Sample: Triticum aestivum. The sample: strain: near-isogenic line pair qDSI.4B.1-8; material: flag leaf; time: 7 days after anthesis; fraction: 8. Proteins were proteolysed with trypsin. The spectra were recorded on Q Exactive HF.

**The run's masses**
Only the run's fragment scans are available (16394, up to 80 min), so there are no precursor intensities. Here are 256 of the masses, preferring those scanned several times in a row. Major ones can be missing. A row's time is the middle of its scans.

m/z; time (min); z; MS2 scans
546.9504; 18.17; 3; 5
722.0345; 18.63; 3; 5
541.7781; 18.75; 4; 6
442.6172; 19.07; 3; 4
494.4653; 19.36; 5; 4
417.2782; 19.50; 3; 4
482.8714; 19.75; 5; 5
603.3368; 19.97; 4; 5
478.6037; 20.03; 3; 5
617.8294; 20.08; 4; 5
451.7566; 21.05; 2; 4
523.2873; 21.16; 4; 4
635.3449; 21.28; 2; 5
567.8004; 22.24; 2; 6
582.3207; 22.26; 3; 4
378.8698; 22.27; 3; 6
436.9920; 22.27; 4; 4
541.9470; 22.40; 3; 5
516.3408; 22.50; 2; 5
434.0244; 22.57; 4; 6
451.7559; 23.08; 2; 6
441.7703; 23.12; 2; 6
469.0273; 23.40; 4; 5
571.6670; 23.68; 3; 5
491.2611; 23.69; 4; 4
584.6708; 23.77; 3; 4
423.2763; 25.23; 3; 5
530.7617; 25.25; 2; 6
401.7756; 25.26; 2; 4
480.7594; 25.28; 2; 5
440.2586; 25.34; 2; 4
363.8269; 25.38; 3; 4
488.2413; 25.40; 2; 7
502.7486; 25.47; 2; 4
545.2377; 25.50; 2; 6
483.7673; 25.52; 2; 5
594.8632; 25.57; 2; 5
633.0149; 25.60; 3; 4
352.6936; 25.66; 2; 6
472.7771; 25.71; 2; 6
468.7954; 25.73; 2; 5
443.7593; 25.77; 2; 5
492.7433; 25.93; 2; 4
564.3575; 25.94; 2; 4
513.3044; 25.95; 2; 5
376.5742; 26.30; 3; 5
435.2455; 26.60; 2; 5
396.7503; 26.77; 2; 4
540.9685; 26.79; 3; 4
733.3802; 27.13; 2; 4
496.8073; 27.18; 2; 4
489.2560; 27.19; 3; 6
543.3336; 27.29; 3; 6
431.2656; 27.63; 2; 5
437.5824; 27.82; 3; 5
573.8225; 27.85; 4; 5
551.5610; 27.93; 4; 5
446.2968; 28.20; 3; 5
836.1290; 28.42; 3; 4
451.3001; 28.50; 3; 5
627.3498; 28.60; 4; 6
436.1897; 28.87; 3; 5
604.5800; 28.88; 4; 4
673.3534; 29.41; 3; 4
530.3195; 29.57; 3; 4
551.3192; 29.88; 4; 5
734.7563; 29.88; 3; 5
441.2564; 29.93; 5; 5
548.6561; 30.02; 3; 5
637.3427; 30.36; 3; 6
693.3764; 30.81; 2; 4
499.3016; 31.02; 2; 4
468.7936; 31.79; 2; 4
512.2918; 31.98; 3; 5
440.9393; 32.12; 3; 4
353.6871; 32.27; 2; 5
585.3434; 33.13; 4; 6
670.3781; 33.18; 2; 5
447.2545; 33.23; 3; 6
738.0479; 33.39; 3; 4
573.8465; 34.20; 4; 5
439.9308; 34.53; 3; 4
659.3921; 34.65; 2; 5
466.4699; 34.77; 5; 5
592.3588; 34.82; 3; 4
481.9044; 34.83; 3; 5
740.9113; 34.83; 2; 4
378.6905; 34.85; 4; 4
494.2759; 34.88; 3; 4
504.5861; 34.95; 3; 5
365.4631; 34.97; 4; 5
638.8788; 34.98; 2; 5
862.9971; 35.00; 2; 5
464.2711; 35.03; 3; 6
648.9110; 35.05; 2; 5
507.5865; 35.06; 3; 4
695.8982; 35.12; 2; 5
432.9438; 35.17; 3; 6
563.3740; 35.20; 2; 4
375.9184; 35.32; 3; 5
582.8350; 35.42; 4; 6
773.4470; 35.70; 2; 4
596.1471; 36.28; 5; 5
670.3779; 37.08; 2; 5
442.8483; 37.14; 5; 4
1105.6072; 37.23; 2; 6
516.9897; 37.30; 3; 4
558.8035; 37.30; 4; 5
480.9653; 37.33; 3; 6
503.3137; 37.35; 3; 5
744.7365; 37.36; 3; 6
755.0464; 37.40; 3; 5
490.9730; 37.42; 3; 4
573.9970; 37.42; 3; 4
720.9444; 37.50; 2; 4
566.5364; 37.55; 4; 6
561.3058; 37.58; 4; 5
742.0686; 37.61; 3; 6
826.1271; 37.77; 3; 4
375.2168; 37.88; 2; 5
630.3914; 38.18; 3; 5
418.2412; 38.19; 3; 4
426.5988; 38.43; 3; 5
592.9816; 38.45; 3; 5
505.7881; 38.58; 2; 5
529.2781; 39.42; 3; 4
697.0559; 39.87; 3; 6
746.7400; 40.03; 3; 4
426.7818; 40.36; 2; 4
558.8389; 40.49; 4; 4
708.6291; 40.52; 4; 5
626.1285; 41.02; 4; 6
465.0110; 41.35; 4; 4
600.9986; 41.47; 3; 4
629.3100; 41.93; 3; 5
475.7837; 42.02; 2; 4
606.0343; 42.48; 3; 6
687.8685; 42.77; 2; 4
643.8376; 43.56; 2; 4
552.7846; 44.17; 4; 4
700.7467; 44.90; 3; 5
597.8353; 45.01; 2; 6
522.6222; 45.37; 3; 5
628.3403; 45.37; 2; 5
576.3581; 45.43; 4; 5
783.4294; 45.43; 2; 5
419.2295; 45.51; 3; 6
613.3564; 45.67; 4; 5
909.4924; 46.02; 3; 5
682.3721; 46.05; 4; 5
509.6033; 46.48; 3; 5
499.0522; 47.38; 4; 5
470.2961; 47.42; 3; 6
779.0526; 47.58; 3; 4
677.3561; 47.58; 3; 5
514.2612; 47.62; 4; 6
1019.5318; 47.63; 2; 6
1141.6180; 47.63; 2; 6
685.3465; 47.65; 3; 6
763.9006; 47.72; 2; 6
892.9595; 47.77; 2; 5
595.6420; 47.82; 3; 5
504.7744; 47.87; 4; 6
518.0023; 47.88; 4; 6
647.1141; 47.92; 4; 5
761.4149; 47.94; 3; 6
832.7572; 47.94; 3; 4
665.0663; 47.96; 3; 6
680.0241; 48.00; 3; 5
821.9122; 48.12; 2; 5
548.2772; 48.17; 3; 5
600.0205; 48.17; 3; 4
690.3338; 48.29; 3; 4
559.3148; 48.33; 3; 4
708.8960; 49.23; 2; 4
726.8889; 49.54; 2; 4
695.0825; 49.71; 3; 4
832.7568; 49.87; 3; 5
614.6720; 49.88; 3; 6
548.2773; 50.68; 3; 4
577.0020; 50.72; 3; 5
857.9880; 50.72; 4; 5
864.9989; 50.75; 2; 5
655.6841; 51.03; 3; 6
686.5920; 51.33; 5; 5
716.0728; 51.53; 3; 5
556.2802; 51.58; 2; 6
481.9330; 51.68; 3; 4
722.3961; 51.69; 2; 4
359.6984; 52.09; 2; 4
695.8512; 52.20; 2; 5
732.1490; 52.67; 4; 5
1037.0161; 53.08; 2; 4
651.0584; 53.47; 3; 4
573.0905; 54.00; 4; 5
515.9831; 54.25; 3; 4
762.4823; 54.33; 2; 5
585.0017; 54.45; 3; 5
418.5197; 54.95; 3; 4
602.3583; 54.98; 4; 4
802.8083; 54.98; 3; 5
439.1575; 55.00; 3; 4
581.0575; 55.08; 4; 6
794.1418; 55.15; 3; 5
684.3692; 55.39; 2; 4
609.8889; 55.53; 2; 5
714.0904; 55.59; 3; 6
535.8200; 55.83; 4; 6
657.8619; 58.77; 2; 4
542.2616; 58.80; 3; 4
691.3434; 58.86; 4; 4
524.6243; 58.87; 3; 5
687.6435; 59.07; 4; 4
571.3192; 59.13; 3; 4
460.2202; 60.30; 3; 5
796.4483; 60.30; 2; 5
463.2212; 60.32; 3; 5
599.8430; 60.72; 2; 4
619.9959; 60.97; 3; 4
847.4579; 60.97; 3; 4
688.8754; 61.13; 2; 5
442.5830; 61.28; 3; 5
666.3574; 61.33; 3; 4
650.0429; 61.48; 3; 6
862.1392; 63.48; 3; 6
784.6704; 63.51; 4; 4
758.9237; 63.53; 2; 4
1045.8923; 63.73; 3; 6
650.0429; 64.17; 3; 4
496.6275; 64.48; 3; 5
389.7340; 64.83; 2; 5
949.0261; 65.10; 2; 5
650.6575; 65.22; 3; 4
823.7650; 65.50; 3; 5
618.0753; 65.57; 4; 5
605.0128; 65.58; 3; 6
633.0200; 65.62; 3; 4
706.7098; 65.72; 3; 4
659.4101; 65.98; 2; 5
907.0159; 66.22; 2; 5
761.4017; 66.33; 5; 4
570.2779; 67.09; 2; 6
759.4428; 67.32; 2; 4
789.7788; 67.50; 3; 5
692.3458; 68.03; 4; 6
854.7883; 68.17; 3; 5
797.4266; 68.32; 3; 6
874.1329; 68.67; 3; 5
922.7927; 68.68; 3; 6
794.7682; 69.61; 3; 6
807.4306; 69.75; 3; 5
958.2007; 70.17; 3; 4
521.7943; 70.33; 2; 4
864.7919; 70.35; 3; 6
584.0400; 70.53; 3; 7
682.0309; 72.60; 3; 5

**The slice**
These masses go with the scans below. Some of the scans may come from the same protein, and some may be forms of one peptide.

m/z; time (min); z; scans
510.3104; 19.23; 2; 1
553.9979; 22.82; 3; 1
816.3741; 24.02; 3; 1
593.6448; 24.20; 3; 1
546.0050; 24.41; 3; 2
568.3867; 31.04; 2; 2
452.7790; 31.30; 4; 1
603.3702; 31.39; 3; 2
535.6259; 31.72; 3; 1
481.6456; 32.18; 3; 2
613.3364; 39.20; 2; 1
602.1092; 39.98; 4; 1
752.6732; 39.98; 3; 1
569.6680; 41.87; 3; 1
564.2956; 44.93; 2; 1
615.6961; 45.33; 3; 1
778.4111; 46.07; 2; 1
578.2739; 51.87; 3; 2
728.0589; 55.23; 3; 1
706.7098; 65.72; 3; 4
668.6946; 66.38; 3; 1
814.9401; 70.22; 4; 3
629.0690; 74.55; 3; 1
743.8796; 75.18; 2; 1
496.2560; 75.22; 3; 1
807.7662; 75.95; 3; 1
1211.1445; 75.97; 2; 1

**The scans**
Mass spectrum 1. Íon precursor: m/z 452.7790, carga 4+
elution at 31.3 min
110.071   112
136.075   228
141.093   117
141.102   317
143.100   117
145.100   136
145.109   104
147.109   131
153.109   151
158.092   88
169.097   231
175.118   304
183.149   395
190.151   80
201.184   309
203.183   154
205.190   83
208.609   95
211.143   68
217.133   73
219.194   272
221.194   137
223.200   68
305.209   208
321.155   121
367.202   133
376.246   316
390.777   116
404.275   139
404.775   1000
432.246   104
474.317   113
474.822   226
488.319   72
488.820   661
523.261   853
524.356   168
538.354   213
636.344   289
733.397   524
Peaks accounted for: 175.12: y1 +R; 523.26: y5; 636.34: y6 +I; 733.40: y7 +P; 367.20: y7 2+; 376.25: b1 +(+304.21)-A; 404.78: b2 2+ +K(+304.21); 488.82: b4 2+ +PA; 538.35: b5 2+ +V; 158.09: y1-NH3; 321.16: y2-NH3; 141.10: internal PA-CO; 169.10: internal PA; 183.15: internal PI-CO; 211.14: internal PI; 136.08: Imm-Y; 305.21: cleaved tag
What it could be:
1) (+304.21)-AK(+304.21)PAVPIGGAYR 99%
Source protein: Glucose-1-phosphate adenylyltransferase (LOC123123446, A0A3B6N0E9)

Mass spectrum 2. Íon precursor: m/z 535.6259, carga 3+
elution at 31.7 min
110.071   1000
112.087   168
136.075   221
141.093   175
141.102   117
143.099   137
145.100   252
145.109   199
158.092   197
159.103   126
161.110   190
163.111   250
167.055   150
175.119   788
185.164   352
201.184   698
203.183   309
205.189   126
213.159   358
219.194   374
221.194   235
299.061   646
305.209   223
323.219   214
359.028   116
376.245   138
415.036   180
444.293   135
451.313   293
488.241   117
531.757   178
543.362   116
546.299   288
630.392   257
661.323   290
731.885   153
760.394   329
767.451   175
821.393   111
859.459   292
Peaks accounted for: 175.12: y1 +R; 444.29: y4 +VGI; 543.36: y5 +V; 630.39: y6 +S; 767.45: y7 +H; 488.24: b5 2+; 531.76: b6 2+ +S; 158.09: y1-NH3; 821.39: b4-NH3; 110.07: Imm-H; 112.09: Imm-R-NH3; 305.21: cleaved tag
What it could be:
1) (+304.21)-C(+45.99)RVEHSVVGIR 99%
Source protein: Glucose-1-phosphate adenylyltransferase (LOC123123446, A0A3B6N0E9)

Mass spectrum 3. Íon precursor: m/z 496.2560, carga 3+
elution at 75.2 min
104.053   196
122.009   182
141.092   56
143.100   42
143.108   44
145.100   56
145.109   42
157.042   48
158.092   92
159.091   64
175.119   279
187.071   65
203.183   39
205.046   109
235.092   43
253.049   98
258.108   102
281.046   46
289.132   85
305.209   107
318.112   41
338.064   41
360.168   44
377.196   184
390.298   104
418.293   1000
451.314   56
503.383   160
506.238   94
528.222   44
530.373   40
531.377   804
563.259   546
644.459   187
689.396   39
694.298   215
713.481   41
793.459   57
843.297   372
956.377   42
Peaks accounted for: 175.12: y1 +R; 377.20: y3 +AM; 506.24: y4 +E; 563.26: y5 +G; 694.30: y6 +M; 843.30: y7 +C(+45.99); 956.38: y8 +I; 418.29: b1 +(+304.21)-L; 531.38: b2 +L; 644.46: b3 +I; 793.46: b4 +C(+45.99); 158.09: y1-NH3; 289.13: y2-NH3; 360.17: y3-NH3; 390.30: a1; 503.38: a2; 187.07: internal GE; 253.05: internal C(+45.99)M-CO; 258.11: internal GEA; 281.05: internal C(+45.99)M; 318.11: internal MGE; 338.06: internal C(+45.99)MG; 104.05: Imm-M; 305.21: cleaved tag
What it could be:
1) (+304.21)-LLIC(+45.99)MGEAMR 99%
Source protein: Sedoheptulose-1,7-bisphosphatase, chloroplastic (P46285)

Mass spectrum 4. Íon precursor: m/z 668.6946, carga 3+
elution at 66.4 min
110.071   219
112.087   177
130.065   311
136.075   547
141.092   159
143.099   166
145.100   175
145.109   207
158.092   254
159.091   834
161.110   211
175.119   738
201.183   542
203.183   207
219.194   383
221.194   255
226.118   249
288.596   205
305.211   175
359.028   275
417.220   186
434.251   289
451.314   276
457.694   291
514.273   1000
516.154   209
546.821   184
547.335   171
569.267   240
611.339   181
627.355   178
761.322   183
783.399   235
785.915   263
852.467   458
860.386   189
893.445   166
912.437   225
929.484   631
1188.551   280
Peaks accounted for: 175.12: y1 +R; 569.27: y5; 783.40: y7 +TL; 912.44: y8 +E; 1188.55: y10 +FE; 785.92: y13 2+ +IIR; 434.25: b1 +(+304.21)-E; 547.34: b2 +I; 546.82: b6 2+; 611.34: b7 2+ +E; 158.09: y1-NH3; 112.09: Imm-R-NH3; 136.08: Imm-Y; 305.21: cleaved tag
What it could be:
1) (+304.21)-EIIRFEETLYGSSR 99%
Source protein: Sedoheptulose-1,7-bisphosphatase, chloroplastic (P46285)

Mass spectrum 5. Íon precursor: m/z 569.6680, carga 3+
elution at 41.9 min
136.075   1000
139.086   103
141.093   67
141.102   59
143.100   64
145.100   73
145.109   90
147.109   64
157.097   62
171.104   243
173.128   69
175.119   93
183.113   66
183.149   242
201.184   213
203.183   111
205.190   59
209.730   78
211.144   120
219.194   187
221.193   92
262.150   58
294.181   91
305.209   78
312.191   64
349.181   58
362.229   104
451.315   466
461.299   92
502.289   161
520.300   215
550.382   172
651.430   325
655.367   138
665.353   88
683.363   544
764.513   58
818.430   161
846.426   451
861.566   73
Peaks accounted for: 451.32: y1 +K(+304.21); 550.38: y2 +V; 651.43: y3 +T; 764.51: y4 +I; 861.57: y5 +P; 362.23: b1 +(+304.21)-G; 520.30: b3 +GT; 683.36: b4 +Y; 846.43: b5 +Y; 502.29: b3-H2O; 665.35: b4-H2O; 655.37: a4; 818.43: a5; 183.15: internal PI-CO; 211.14: internal PI; 294.18: internal PIT-H2O; 312.19: internal PIT; 136.08: Imm-Y; 305.21: cleaved tag
What it could be:
1) (+304.21)-GGTYYPITVK(+304.21) 99%
Source protein: methylcrotonoyl-CoA carboxylase (CFC21_054824, A0A9R1GFF3)

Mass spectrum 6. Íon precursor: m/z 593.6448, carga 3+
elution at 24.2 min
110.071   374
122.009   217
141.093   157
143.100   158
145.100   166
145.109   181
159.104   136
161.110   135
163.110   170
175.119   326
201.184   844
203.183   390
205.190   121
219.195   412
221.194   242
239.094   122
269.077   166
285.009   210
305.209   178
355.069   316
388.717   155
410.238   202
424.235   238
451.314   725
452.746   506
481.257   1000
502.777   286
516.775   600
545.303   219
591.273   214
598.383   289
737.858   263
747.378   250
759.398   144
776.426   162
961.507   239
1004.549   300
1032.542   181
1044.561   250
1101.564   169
Peaks accounted for: 451.31: y1 +K(+304.21); 598.38: y2 +F; 747.38: y3 +C(+45.99); 776.43: b6; 388.72: b6 2+; 424.24: b7 2+ +A; 452.75: b8 2+ +G; 961.51: b9 +G; 481.26: b9 2+; 1032.54: b10 +A; 516.78: b10 2+; 591.27: b11 2+ +C(+45.99); 759.40: b6-NH3; 1004.55: a10; 305.21: cleaved tag
What it could be:
1) (+304.21)-RSGGGGAGGAC(+45.99)FK(+304.21) 99%
Source protein: Uncharacterized protein (A0A3B6NKE4)

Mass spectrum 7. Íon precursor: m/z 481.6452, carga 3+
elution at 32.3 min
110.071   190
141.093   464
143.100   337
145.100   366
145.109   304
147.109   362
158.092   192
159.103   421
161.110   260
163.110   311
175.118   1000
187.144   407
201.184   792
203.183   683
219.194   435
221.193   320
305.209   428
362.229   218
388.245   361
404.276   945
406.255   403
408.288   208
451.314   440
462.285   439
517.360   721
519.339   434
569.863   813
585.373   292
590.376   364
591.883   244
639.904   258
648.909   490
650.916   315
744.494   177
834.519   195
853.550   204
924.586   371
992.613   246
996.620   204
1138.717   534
Peaks accounted for: 175.12: y1 +R; 853.55: y4 +FK(+304.21)V; 924.59: y5 +A; 406.26: b1 +(+304.21)-T; 519.34: b2 +I; 590.38: b3 +A; 585.37: b5 2+ +FK(+304.21); 158.09: y1-NH3; 305.21: cleaved tag
What it could be:
1) (+304.21)-TIAFK(+304.21)VR 99%
Source protein: Sedoheptulose-1,7-bisphosphatase, chloroplastic (P46285)

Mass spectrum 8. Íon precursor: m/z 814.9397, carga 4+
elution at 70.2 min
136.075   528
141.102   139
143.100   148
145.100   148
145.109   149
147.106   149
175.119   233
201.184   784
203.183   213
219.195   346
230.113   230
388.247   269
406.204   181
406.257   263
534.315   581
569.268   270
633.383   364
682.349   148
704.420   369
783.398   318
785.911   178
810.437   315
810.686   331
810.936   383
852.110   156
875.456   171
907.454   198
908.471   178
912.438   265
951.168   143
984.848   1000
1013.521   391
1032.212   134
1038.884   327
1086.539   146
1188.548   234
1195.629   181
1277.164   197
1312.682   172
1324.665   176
Against scan 4, this peptide measures about 1252.67 Da heavier. The peaks in common include scan 4's y1, y5, y7, y8, y10 and y13 2+.
Peaks accounted for: 175.12: y1 +R; 406.20: y4 +GSS; 569.27: y5 +Y; 682.35: y6 +L; 783.40: y7 +T; 912.44: y8 +E; 1188.55: y10 +FE; 785.91: y13 2+ +IIR; 907.45: y15 2+ +NE; 1195.63: y18 2+ +GSK(+304.21); 1277.16: y19 2+ +Y; 1312.68: y20 2+ +A; 875.46: y20 3+; 908.47: y21 3+ +V; 406.26: b1 +(+304.21)-T; 534.32: b2 +Q; 633.38: b3 +V; 704.42: b4 +A; 810.44: parent-H2O 4+; 810.69: parent-NH3 4+; 136.08: Imm-Y; 810.94: parent-NH3 4+ M+1
What it could be:
1) (+304.21)-TQVAYGSK(+304.21)NEIIRFEETLYGSSR 99%
Source protein: Sedoheptulose-1,7-bisphosphatase, chloroplastic (P46285)

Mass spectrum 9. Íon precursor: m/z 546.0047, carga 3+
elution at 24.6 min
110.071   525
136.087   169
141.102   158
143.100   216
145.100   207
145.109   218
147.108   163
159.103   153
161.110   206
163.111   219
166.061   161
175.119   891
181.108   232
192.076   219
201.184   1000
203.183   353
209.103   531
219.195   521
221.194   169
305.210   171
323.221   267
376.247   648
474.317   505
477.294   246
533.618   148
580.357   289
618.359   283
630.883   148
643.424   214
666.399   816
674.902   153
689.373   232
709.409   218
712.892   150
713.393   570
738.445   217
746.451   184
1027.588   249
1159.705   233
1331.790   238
Peaks accounted for: 175.12: y1 +R; 474.32: y5 2+; 1159.71: y7 +PD; 580.36: y7 2+; 630.88: y8 2+ +T; 376.25: b1 +(+304.21)-A; 477.29: b2 +T; 689.37: b4 +PD; 618.36: b6 2+ +K(+304.21)N; 674.90: b7 2+ +L; 305.21: cleaved tag
What it could be:
1) (+304.21)-ATPDK(+304.21)NLIR 99%
Source protein: Sedoheptulose-1,7-bisphosphatase, chloroplastic (P46285)

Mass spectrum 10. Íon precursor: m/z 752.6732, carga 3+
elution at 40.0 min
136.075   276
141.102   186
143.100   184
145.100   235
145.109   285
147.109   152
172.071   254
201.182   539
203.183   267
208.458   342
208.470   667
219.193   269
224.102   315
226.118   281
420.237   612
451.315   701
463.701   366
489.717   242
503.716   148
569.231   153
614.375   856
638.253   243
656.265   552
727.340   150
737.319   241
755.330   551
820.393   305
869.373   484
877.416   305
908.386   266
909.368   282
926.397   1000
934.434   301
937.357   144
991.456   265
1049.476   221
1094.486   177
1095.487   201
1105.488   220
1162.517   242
Peaks accounted for: 451.32: y1 +K(+304.21); 614.38: y2 +Y; 820.39: y4 +GC(+45.99); 877.42: y5 +G; 934.43: y6 +G; 991.46: y7 +G; 1105.49: y9 +GG; 1162.52: y10 +G; 420.24: b1 +(+304.21)-D; 569.23: b2 +C(+45.99); 656.27: b3 +S; 755.33: b4 +V; 869.37: b5 +N; 926.40: b6 +G; 1094.49: b8 +PA; 638.25: b3-H2O; 737.32: b4-H2O; 908.39: b6-H2O; 909.37: b6-NH3; 727.34: a4; 172.07: internal NG; 226.12: internal GPA; 136.08: Imm-Y; 1095.49: b8 M+1
What it could be:
1) (+304.21)-DC(+45.99)SVNGPAGGGGGGGC(+45.99)YK(+304.21) 99%
Source protein: Uncharacterized protein (A0A3B6NKE4)

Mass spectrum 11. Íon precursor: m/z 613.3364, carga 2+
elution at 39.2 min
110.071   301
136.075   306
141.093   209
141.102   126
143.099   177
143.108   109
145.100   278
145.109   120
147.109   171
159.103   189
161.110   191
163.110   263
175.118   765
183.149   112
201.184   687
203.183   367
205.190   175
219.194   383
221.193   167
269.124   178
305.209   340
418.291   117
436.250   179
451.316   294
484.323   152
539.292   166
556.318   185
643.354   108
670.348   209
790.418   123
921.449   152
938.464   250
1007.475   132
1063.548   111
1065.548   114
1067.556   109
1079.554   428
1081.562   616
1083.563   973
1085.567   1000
Peaks accounted for: 175.12: y1 +R; 556.32: y5; 643.35: y6 +S; 790.42: y7 +F; 436.25: b1 +(+304.21)-M; 670.35: b3 +FS; 938.46: b6 +PGN; 539.29: y5-NH3; 921.45: b6-NH3; 305.21: cleaved tag
What it could be:
1) (+304.21)-MFSPGNLR 99%
Source protein: Sedoheptulose-1,7-bisphosphatase, chloroplastic (P46285)

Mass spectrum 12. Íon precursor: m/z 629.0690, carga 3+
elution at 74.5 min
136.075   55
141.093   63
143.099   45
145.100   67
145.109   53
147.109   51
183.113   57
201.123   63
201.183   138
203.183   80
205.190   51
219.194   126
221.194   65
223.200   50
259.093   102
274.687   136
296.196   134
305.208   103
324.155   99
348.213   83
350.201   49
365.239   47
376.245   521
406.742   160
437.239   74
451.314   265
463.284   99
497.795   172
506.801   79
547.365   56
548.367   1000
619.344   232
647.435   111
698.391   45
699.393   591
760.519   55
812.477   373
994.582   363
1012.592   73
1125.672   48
Peaks accounted for: 451.31: y1 +K(+304.21); 548.37: y2 +P; 274.69: y2 2+; 647.44: y3 +V; 760.52: y4 +L; 376.25: b1 +(+304.21)-A; 699.39: b4 +PPE; 812.48: b5 +I; 1012.59: b7 +LS; 1125.67: b8 +L; 994.58: b7-H2O; 183.11: internal LS-H2O; 201.12: internal LS; 324.16: internal PPE; 437.24: internal PPEI; 305.21: cleaved tag
What it could be:
1) (+304.21)-APPEILSLLVPK(+304.21) 99%
Source protein: Riboflavin synthase (CFC21_064701, A0A9R1KKH3)

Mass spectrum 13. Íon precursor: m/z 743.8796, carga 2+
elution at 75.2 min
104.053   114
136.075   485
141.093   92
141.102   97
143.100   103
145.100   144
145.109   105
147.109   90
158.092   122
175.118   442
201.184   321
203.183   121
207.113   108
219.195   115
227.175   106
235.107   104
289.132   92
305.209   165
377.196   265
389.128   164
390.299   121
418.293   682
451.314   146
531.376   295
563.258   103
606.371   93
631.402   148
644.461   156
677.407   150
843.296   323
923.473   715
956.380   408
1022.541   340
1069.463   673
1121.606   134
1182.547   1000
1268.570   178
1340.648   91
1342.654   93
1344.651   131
Same neutral mass as scan 3, in a different charge state and at about the same time. Recurring here: scan 3's b1, b2, b3, y1, y3, y5, y7 and y8.
Peaks accounted for: 175.12: y1 +R; 377.20: y3 +AM; 563.26: y5 +GE; 843.30: y7 +C(+45.99)M; 956.38: y8 +I; 1069.46: y9 +L; 418.29: b1 +(+304.21)-L; 531.38: b2 +L; 644.46: b3 +I; 158.09: y1-NH3; 289.13: y2-NH3; 390.30: a1; 227.18: internal LI; 104.05: Imm-M
What it could be:
1) (+304.21)-LLIC(+45.99)MGEAMR 99%
Source protein: Sedoheptulose-1,7-bisphosphatase, chloroplastic (P46285)

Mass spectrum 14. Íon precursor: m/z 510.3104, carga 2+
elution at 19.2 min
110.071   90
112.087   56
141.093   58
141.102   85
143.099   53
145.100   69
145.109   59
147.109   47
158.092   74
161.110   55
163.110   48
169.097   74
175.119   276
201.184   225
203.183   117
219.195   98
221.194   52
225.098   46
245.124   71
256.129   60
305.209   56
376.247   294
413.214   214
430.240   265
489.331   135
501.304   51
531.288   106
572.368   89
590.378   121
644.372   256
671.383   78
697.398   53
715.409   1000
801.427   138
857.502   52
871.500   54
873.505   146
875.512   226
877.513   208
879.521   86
Peaks accounted for: 175.12: y1 +R; 430.24: y4 +PAS; 531.29: y5 +T; 644.37: y6 +L; 376.25: b1 +(+304.21)-A; 489.33: b2 +L; 590.38: b3 +T; 158.09: y1-NH3; 245.12: y2-NH3; 413.21: y4-NH3; 572.37: b3-H2O; 501.30: parent-H2O 2+; 256.13: internal PAS; 112.09: Imm-R-NH3
What it could be:
1) (+304.21)-ALTPASR 95%
Source protein: Riboflavin synthase (CFC21_064701, A0A9R1KKH3)

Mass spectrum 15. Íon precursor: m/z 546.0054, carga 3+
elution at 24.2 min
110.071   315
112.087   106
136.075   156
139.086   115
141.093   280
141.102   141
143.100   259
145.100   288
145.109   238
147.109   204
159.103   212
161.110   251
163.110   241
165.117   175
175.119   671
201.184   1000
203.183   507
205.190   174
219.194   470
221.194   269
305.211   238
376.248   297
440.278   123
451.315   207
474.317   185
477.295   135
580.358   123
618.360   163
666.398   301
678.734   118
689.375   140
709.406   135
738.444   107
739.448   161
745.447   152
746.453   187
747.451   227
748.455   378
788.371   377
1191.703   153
Same precursor as scan 9 and at about the same time. The peaks in common include that scan's b1, b2, b4, b6 2+, y1, y5 2+ and y7 2+.
Peaks accounted for: 175.12: y1 +R; 474.32: y5 2+; 580.36: y7 2+ +PD; 376.25: b1 +(+304.21)-A; 477.30: b2 +T; 689.38: b4 +PD; 618.36: b6 2+ +K(+304.21)N; 666.40: b7-NH3 2+; 112.09: Imm-R-NH3; 305.21: cleaved tag
What it could be:
1) (+304.21)-ATPDK(+304.21)NLIR 99%
Source protein: Sedoheptulose-1,7-bisphosphatase, chloroplastic (P46285)

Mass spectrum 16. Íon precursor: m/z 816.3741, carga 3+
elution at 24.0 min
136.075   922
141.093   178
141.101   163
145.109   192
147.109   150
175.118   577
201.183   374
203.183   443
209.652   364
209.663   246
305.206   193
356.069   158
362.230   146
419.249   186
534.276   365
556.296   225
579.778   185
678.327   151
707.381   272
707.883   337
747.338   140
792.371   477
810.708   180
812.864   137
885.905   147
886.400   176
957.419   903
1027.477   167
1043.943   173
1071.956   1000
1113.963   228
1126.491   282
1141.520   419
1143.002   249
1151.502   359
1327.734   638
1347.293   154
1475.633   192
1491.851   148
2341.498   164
Peaks accounted for: 175.12: y1 +R; 579.78: y13 2+; 957.42: y22 2+; 362.23: b1 +(+304.21)-G; 419.25: b2 +G; 534.28: b3 +D; 678.33: b5 +GS; 792.37: b7 +GG; 1126.49: b11; 556.30: y5-NH3; 1027.48: y11-NH3; 1141.52: y13-NH3; 1475.63: y17-NH3; 810.71: parent-NH3 3+; 136.08: Imm-Y
What it could be:
1) (+304.21)-GGDGSGGYGGGYGGGGGGGWGGQRR 90%
Source protein: Uncharacterized protein (A0A3B6NKE4)

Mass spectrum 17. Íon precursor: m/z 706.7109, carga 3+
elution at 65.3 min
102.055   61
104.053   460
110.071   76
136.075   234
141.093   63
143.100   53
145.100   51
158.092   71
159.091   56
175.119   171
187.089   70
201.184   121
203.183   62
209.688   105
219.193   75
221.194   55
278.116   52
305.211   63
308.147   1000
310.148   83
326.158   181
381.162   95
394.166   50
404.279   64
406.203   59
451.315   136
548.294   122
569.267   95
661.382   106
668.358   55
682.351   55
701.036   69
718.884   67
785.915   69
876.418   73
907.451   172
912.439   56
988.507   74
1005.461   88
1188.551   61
Against scan 4, this peptide measures about 114.05 Da heavier. The peaks in common include scan 4's y1, y5, y8, y10 and y13 2+. Shifted by that mass, divided by the ion's charge: that scan's b1 to 548.29 (b2 here), b2 to 661.38 (b3 here), b7 2+ to 668.36 (b8 2+ here).
Peaks accounted for: 175.12: y1 +R; 406.20: y4 +GSS; 569.27: y5 +Y; 682.35: y6 +L; 912.44: y8 +ET; 1188.55: y10 +FE; 785.92: y13 2+ +IIR; 548.29: b2 +(+304.21)-NE; 661.38: b3 +I; 668.36: b8 2+; 718.88: b9 2+ +T; 158.09: y1-NH3; 701.04: parent-NH3 3+; 102.06: Imm-E; 136.08: Imm-Y; 305.21: cleaved tag
What it could be:
1) (+304.21)-NEIIRFEETLYGSSR 99%
Source protein: Sedoheptulose-1,7-bisphosphatase, chloroplastic (P46285)

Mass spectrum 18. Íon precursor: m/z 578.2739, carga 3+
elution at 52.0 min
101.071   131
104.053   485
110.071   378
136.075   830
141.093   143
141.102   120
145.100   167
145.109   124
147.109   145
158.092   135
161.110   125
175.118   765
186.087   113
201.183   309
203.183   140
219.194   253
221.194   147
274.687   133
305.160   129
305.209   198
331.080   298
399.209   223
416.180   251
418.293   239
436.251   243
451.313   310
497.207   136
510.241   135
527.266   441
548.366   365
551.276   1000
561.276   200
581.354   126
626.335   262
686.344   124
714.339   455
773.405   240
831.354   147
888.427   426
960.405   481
Peaks accounted for: 175.12: y1 +R; 399.21: y3 +SH; 527.27: y4 +Q; 626.34: y5 +V; 773.41: y6 +F; 888.43: y7 +D; 510.24: y8 2+ +M; 436.25: b1 +(+304.21)-M; 551.28: b2 +D; 714.34: b3 +Y; 960.41: b5 +MD; 158.09: y1-NH3; 305.16: y5-NH3 2+; 686.34: a3; 101.07: Imm-Q; 104.05: Imm-M; 110.07: Imm-H; 136.08: Imm-Y; 305.21: cleaved tag
What it could be:
1) (+304.21)-MDYMDFVQSHR 99%
Source protein: Glucose-1-phosphate adenylyltransferase (LOC123123446, A0A3B6N0E9)

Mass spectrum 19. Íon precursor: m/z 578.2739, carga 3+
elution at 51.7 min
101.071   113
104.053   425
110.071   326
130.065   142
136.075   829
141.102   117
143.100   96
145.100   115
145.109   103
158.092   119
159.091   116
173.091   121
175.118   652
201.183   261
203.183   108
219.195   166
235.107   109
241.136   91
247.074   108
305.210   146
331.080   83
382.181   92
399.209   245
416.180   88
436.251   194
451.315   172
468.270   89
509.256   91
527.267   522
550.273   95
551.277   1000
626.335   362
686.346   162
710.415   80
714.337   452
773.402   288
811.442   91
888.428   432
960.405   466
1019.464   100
The same precursor as scan 18 and at about the same time. Recurring here: that scan's b3, b5, y1, y3, y4, y5, y6 and y7.
Peaks accounted for: 175.12: y1 +R; 399.21: y3 +SH; 527.27: y4 +Q; 626.34: y5 +V; 773.40: y6 +F; 888.43: y7 +D; 1019.46: y8 +M; 436.25: b1 +(+304.21)-M; 551.28: b2 +D; 714.34: b3 +Y; 960.41: b5 +MD; 158.09: y1-NH3; 382.18: y3-NH3; 509.26: y4-H2O; 686.35: a3; 247.07: internal MD; 101.07: Imm-Q; 104.05: Imm-M; 110.07: Imm-H; 136.08: Imm-Y; 305.21: cleaved tag
What it could be:
1) (+304.21)-MDYMDFVQSHR 99%
Source protein: Glucose-1-phosphate adenylyltransferase (LOC123123446, A0A3B6N0E9)

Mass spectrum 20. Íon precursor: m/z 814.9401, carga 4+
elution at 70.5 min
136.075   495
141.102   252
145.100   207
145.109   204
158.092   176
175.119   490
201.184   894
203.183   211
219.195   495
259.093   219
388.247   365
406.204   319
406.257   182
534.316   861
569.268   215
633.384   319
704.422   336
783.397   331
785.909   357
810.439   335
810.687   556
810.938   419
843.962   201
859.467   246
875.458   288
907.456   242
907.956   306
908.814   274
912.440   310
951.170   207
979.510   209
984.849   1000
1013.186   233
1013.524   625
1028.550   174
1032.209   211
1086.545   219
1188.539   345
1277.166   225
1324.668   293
The same precursor as scan 8 and at about the same time. The peaks in common include that scan's y5, y7, y8, y10, y13 2+, y15 2+, y19 2+ and y20 3+.
Peaks accounted for: 175.12: y1 +R; 406.20: y4 +GSS; 569.27: y5 +Y; 783.40: y7 +TL; 912.44: y8 +E; 1188.54: y10 +FE; 785.91: y13 2+ +IIR; 907.46: y15 2+ +NE; 1277.17: y19 2+; 875.46: y20 3+ +A; 406.26: b1 +(+304.21)-T; 534.32: b2 +Q; 633.38: b3 +V; 704.42: b4 +A; 843.96: b10 2+; 951.17: b19 3+; 158.09: y1-NH3; 810.44: parent-H2O 4+; 810.69: parent-NH3 4+; 259.09: internal EE; 136.08: Imm-Y; 810.94: parent-NH3 4+ M+1; 907.96: y15 2+ M+1
What it could be:
1) (+304.21)-TQVAYGSK(+304.21)NEIIRFEETLYGSSR 99%
Source protein: Sedoheptulose-1,7-bisphosphatase, chloroplastic (P46285)

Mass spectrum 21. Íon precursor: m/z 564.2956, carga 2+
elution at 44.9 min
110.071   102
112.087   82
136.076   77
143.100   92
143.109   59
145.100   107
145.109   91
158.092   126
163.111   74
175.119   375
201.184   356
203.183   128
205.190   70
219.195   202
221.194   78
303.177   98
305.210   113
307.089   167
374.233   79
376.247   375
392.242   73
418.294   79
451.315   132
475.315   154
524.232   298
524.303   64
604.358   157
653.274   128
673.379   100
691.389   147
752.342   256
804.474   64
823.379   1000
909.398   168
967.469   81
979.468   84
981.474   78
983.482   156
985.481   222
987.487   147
Peaks accounted for: 175.12: y1 +R; 524.23: y4 +SLC(+45.99); 653.27: y5 +E; 752.34: y6 +V; 376.25: b1 +(+304.21)-A; 475.32: b2 +V; 604.36: b3 +E; 691.39: b4 +S; 804.47: b5 +L; 158.09: y1-NH3; 307.09: y2-NH3; 673.38: b4-H2O; 112.09: Imm-R-NH3; 305.21: cleaved tag
What it could be:
1) (+304.21)-AVESLC(+45.99)R 50%
2) (+304.21)-AVESIC(+45.99)R 50%
These differ only by I and L, which have the same mass.
Source protein: Phosphatase PP2A regulatory subunit A/Splicing factor 3B subunit 1-like HEAT repeat domain-containing protein (CFC21_065446, A0A9R1KLD3)

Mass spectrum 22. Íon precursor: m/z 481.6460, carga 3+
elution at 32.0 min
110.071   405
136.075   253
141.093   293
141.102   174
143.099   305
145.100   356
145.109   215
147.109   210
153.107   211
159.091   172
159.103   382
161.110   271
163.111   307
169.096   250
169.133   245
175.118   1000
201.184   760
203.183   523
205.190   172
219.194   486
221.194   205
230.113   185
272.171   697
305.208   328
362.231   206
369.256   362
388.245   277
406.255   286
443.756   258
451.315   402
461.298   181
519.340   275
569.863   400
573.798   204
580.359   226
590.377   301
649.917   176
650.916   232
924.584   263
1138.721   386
The same precursor as scan 7 and at about the same time. Recurring here: that scan's b1, b2, b3, y1 and y5.
Peaks accounted for: 175.12: y1 +R; 924.58: y5; 406.26: b1 +(+304.21)-T; 519.34: b2 +I; 590.38: b3 +A; 305.21: cleaved tag
What it could be:
1) (+304.21)-TIAFK(+304.21)VR 95%
Source protein: Sedoheptulose-1,7-bisphosphatase, chloroplastic (P46285)

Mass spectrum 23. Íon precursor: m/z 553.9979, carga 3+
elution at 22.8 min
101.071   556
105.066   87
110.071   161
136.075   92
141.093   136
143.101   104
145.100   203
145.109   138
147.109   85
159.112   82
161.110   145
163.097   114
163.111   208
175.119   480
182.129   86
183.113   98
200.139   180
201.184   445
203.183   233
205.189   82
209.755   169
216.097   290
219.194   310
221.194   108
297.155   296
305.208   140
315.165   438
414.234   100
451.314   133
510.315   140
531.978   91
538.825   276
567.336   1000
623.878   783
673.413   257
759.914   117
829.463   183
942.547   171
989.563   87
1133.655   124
Peaks accounted for: 175.12: y1 +R; 510.32: y8 2+; 538.83: y9 2+ +G; 1133.66: y10 +G; 567.34: y10 2+; 623.88: y11 2+ +L; 673.41: y12 2+ +V; 315.17: b3 +VSQ; 414.23: b4 +V; 297.16: b3-H2O; 159.11: a2; 216.10: internal SQ; 101.07: Imm-Q
What it could be:
1) VSQVLGGGGAGAVK(+304.21)R 90%
Source protein: methylcrotonoyl-CoA carboxylase (CFC21_054824, A0A9R1GFF3)

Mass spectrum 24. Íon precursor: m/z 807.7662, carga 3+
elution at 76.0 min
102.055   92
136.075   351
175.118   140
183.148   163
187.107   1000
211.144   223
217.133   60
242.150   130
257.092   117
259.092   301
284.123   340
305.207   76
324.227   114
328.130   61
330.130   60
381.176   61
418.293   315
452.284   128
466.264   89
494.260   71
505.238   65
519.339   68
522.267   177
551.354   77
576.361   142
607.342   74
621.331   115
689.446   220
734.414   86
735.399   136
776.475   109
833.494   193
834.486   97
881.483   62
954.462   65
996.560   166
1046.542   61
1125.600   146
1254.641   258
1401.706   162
Peaks accounted for: 187.11: y2 +PA; 418.29: b1 +(+304.21)-I; 519.34: b2 +T; 576.36: b3 +G; 689.45: b4 +I; 776.48: b5 +S; 833.49: b6 +G; 996.56: b7 +Y; 1125.60: b8 +E; 1254.64: b9 +E; 1401.71: b10 +F; 183.15: internal PI-CO; 211.14: internal PI; 242.15: internal LQ; 259.09: internal EE; 284.12: internal PAD; 324.23: internal PIL; 381.18: internal PADP; 452.28: internal PILQ; 494.26: internal PADPI; 551.35: internal PILQV; 607.34: internal PADPIL; 102.06: Imm-E; 136.08: Imm-Y
What it could be:
1) (+304.21)-ITGISGYEEFPADPILQVPA 99%
Source protein: 50S ribosomal protein L21, chloroplastic (LOC123127406, A0A3B6NN89)

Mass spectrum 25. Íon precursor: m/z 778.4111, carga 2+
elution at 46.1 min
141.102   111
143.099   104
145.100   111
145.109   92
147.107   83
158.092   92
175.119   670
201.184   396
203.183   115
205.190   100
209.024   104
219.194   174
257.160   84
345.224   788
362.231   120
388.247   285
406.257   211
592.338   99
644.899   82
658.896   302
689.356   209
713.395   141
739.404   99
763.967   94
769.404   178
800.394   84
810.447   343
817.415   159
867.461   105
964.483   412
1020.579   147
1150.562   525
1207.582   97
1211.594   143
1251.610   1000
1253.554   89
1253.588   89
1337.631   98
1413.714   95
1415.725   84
Peaks accounted for: 175.12: y1 +R; 345.22: y3 +AV; 689.36: y7; 817.42: y8 +Q; 964.48: y9 +F; 1150.56: y10 +W; 406.26: b1 +(+304.21)-T; 592.34: b2 +W; 739.40: b3 +F; 867.46: b4 +Q; 1211.59: b8; 158.09: y1-NH3; 257.16: y2-NH3; 800.39: y8-NH3; 769.40: parent-H2O 2+
What it could be:
1) (+304.21)-TWFQGTADAVR 99%
Source protein: Glucose-1-phosphate adenylyltransferase (LOC123123446, A0A3B6N0E9)

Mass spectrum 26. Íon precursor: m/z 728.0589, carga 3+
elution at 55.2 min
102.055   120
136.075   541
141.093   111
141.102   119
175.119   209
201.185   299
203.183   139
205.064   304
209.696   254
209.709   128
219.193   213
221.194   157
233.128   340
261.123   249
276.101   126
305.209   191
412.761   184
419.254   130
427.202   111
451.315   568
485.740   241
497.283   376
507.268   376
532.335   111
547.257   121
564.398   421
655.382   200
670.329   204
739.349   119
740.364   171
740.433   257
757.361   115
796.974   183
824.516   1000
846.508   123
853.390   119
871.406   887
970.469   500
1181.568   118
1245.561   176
Peaks accounted for: 451.32: y1 +K(+304.21); 564.40: y2 +L; 824.52: y4 +PY; 412.76: y4 2+; 507.27: b2 +(+304.21)-SD; 670.33: b3 +Y; 757.36: b4 +S; 871.41: b5 +N; 970.47: b6 +V; 1245.56: b9 +M(+15.99)GA; 739.35: b4-H2O; 853.39: b5-H2O; 1181.57: b9-CH4SO; 205.06: internal M(+15.99)G; 233.13: internal PY-CO; 261.12: internal PY; 276.10: internal M(+15.99)GA; 136.08: Imm-Y; 305.21: cleaved tag
What it could be:
1) (+304.21)-SDYSNVM(+15.99)GALPYLK(+304.21) 99%
Source protein: 50S ribosomal protein L35 (A0A3B6SNN3)

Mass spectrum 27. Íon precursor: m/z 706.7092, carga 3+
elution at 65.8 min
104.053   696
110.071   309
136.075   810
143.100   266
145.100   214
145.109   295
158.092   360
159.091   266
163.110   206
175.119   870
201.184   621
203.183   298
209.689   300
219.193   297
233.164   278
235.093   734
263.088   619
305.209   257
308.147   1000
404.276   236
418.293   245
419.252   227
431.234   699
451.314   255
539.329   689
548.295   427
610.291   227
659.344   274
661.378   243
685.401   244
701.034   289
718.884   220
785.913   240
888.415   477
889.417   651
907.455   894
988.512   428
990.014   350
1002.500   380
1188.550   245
Same precursor as scan 17. Shared peaks include that scan's b2, b3, b9 2+, y1, y10 and y13 2+.
Peaks accounted for: 175.12: y1 +R; 1188.55: y10; 785.91: y13 2+ +IIR; 419.25: b1 +(+304.21)-N; 548.30: b2 +E; 661.38: b3 +I; 718.88: b9 2+; 158.09: y1-NH3; 701.03: parent-NH3 3+; 136.08: Imm-Y; 305.21: cleaved tag
What it could be:
1) (+304.21)-NEIIRFEETLYGSSR 99%
Source protein: Sedoheptulose-1,7-bisphosphatase, chloroplastic (P46285)

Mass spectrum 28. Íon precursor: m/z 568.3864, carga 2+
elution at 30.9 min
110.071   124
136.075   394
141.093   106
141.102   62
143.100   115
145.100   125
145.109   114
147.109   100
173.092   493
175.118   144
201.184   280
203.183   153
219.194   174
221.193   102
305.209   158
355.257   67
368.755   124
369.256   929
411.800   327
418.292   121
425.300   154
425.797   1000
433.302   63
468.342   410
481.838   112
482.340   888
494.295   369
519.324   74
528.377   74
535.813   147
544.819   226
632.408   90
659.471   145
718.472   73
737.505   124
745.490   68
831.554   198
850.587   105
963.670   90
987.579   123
Peaks accounted for: none
What it could be: no reliable match

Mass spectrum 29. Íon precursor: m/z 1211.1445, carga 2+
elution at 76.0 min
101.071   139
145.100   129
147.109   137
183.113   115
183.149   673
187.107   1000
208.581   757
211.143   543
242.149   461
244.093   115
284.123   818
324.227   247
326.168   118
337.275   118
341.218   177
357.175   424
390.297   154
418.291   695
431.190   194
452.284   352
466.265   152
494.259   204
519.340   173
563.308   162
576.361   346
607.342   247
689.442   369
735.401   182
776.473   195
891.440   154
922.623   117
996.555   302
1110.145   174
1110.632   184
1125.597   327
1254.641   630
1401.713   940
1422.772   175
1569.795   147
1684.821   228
Same neutral mass as scan 24, in a different charge state and at about the same time. Shared peaks include scan 24's b3, b4, b5, b7, b8, b9, b10 and y2.
Peaks accounted for: 187.11: y2 +PA; 418.29: b1 +(+304.21)-I; 519.34: b2 +T; 576.36: b3 +G; 689.44: b4 +I; 776.47: b5 +S; 996.56: b7 +GY; 1125.60: b8 +E; 1254.64: b9 +E; 1401.71: b10 +F; 1569.80: b12 +PA; 1684.82: b13 +D; 390.30: a1; 183.15: internal PI-CO; 211.14: internal PI; 242.15: internal LQ; 284.12: internal PAD; 324.23: internal PIL; 326.17: internal DPI; 341.22: internal LQV; 431.19: internal FPAD; 452.28: internal PILQ; 494.26: internal PADPI; 607.34: internal PADPIL; 101.07: Imm-Q
What it could be:
1) (+304.21)-ITGISGYEEFPADPILQVPA 99%
Source protein: 50S ribosomal protein L21, chloroplastic (LOC123127406, A0A3B6NN89)

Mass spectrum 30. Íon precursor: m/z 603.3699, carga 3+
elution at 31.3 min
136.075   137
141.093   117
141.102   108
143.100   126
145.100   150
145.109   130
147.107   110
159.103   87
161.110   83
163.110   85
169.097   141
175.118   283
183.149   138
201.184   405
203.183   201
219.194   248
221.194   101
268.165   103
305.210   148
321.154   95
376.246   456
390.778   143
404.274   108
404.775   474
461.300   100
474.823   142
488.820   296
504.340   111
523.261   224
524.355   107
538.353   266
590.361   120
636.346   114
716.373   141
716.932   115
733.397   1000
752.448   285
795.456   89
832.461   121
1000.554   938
Same neutral mass as scan 1, in a different charge state and at about the same time. Shared peaks include that scan's b1, b2 2+, b4 2+, b5 2+, y1, y5, y6 and y7.
Peaks accounted for: 175.12: y1 +R; 523.26: y5; 636.35: y6 +I; 733.40: y7 +P; 832.46: y8 +V; 1000.55: y10 +PA; 716.93: y11 2+ +K(+304.21); 376.25: b1 +(+304.21)-A; 404.78: b2 2+ +K(+304.21); 488.82: b4 2+ +PA; 538.35: b5 2+ +V; 321.15: y2-NH3; 716.37: y7-NH3; 141.10: internal PA-CO; 169.10: internal PA; 268.17: internal PAV; 136.08: Imm-Y; 305.21: cleaved tag
What it could be:
1) (+304.21)-AK(+304.21)PAVPIGGAYR 99%
Source protein: Glucose-1-phosphate adenylyltransferase (LOC123123446, A0A3B6N0E9)

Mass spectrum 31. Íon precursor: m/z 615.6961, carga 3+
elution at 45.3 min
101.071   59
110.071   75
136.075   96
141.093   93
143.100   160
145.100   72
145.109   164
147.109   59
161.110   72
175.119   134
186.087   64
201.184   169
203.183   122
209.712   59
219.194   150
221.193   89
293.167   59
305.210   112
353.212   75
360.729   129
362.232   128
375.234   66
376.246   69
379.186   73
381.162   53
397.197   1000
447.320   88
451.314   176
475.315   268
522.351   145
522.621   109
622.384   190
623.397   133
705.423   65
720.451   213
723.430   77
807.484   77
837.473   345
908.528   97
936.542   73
Peaks accounted for: 451.31: y1 +K(+304.21); 522.35: y2 +A; 623.40: y3 +T; 720.45: y4 +P; 360.73: y4 2+; 807.48: y5 +S; 908.53: y6 +T; 362.23: b1 +(+304.21)-G; 475.32: b2 +I; 622.38: b3 +F; 723.43: b4 +T; 837.47: b5 +N; 936.54: b6 +V; 705.42: b4-H2O; 447.32: a2; 305.21: cleaved tag
What it could be:
1) (+304.21)-GIFTNVTSPTAK(+304.21) with an M+1 precursor 99%
Source protein: Sedoheptulose-1,7-bisphosphatase, chloroplastic (P46285)

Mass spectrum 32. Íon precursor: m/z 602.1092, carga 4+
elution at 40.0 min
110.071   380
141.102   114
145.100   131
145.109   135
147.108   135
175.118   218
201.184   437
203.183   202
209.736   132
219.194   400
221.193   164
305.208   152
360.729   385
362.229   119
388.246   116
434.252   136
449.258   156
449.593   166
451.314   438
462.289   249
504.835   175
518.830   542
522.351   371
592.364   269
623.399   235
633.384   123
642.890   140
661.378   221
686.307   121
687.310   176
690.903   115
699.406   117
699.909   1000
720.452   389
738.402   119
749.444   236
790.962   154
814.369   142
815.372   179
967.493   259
Peaks accounted for: 451.31: y1 +K(+304.21); 522.35: y2 +A; 623.40: y3 +T; 720.45: y4 +P; 360.73: y4 2+; 434.25: b1 +(+304.21)-E; 462.29: b3 2+ +K(+304.21)G; 518.83: b4 2+ +I; 592.36: b5 2+ +F; 642.89: b6 2+ +T; 699.91: b7 2+ +N; 749.44: b8 2+ +V; 690.90: b7-H2O 2+; 790.96: b9-H2O 2+; 305.21: cleaved tag
What it could be:
1) (+304.21)-EK(+304.21)GIFTNVTSPTAK(+304.21) 99%
Source protein: Sedoheptulose-1,7-bisphosphatase, chloroplastic (P46285)

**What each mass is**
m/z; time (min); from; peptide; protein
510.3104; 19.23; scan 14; (+304.21)-ALTPASR; Riboflavin synthase (A0A9R1KKH3)
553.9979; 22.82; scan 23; VSQVLGGGGAGAVK(+304.21)R; methylcrotonoyl-CoA carboxylase (A0A9R1GFF3)
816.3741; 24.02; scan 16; (+304.21)-GGDGSGGYGGGYGGGGGGGWGGQRR; Uncharacterized protein (A0A3B6NKE4)
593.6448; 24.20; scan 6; (+304.21)-RSGGGGAGGAC(+45.99)FK(+304.21); Uncharacterized protein (A0A3B6NKE4)
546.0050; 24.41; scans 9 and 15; (+304.21)-ATPDK(+304.21)NLIR; Sedoheptulose-1,7-bisphosphatase, chloroplastic (P46285)
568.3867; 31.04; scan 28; no label; -
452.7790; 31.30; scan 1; (+304.21)-AK(+304.21)PAVPIGGAYR; Glucose-1-phosphate adenylyltransferase (A0A3B6N0E9)
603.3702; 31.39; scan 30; (+304.21)-AK(+304.21)PAVPIGGAYR; Glucose-1-phosphate adenylyltransferase (A0A3B6N0E9)
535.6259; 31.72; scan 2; (+304.21)-C(+45.99)RVEHSVVGIR; Glucose-1-phosphate adenylyltransferase (A0A3B6N0E9)
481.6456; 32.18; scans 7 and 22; (+304.21)-TIAFK(+304.21)VR; Sedoheptulose-1,7-bisphosphatase, chloroplastic (P46285)
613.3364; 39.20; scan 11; (+304.21)-MFSPGNLR; Sedoheptulose-1,7-bisphosphatase, chloroplastic (P46285)
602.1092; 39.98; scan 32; (+304.21)-EK(+304.21)GIFTNVTSPTAK(+304.21); Sedoheptulose-1,7-bisphosphatase, chloroplastic (P46285)
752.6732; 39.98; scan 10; (+304.21)-DC(+45.99)SVNGPAGGGGGGGC(+45.99)YK(+304.21); Uncharacterized protein (A0A3B6NKE4)
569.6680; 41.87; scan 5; (+304.21)-GGTYYPITVK(+304.21); methylcrotonoyl-CoA carboxylase (A0A9R1GFF3)
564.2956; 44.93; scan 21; (+304.21)-AVESLC(+45.99)R (I or L uncertain); Phosphatase PP2A regulatory subunit A/Splicing factor 3B subunit 1-like HEAT repeat domain-containing protein (A0A9R1KLD3)
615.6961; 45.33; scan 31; (+304.21)-GIFTNVTSPTAK(+304.21) with an M+1 precursor; Sedoheptulose-1,7-bisphosphatase, chloroplastic (P46285)
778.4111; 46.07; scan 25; (+304.21)-TWFQGTADAVR; Glucose-1-phosphate adenylyltransferase (A0A3B6N0E9)
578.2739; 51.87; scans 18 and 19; (+304.21)-MDYMDFVQSHR; Glucose-1-phosphate adenylyltransferase (A0A3B6N0E9)
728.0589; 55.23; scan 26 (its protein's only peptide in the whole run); (+304.21)-SDYSNVM(+15.99)GALPYLK(+304.21); 50S ribosomal protein L35 (A0A3B6SNN3) (rests on one peptide)
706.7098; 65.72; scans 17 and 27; (+304.21)-NEIIRFEETLYGSSR; Sedoheptulose-1,7-bisphosphatase, chloroplastic (P46285)
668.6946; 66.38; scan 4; (+304.21)-EIIRFEETLYGSSR; Sedoheptulose-1,7-bisphosphatase, chloroplastic (P46285)
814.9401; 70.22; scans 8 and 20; (+304.21)-TQVAYGSK(+304.21)NEIIRFEETLYGSSR; Sedoheptulose-1,7-bisphosphatase, chloroplastic (P46285)
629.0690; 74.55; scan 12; (+304.21)-APPEILSLLVPK(+304.21); Riboflavin synthase (A0A9R1KKH3)
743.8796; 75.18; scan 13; (+304.21)-LLIC(+45.99)MGEAMR; Sedoheptulose-1,7-bisphosphatase, chloroplastic (P46285)
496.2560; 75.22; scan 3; (+304.21)-LLIC(+45.99)MGEAMR; Sedoheptulose-1,7-bisphosphatase, chloroplastic (P46285)
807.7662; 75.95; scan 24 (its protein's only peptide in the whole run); (+304.21)-ITGISGYEEFPADPILQVPA; 50S ribosomal protein L21, chloroplastic (A0A3B6NN89) (rests on one peptide)
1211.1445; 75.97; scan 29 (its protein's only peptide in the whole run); (+304.21)-ITGISGYEEFPADPILQVPA; 50S ribosomal protein L21, chloroplastic (A0A3B6NN89) (rests on one peptide)

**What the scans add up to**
- Scans 1, 2, 18, 19, 25 and 30: 4 peptides of Glucose-1-phosphate adenylyltransferase (LOC123123446, A0A3B6N0E9). These scans cover residues 93-104, 168-178, 206-216 and 396-406 of its 505 residues.
- Scans 3, 4, 7, 8, 9, 11, 13, 15, 17, 20, 22, 27, 31 and 32: 9 peptides of Sedoheptulose-1,7-bisphosphatase, chloroplastic (P46285). These scans cover residues 86-111, 259-266, 305-318 and 360-382 of its 393 residues.
- Scans 5 and 23: 2 peptides of methylcrotonoyl-CoA carboxylase (CFC21_054824, A0A9R1GFF3). These scans cover residues 62-76 and 143-152 of its 567 residues.
- Scans 6, 10 and 16: 3 peptides of Uncharacterized protein (A0A3B6NKE4). These scans cover residues 109-145 and 155-172 of its 185 residues.
- Scans 12 and 14: 2 peptides of Riboflavin synthase (CFC21_064701, A0A9R1KKH3). These scans cover residues 171-177 and 209-220 of its 292 residues.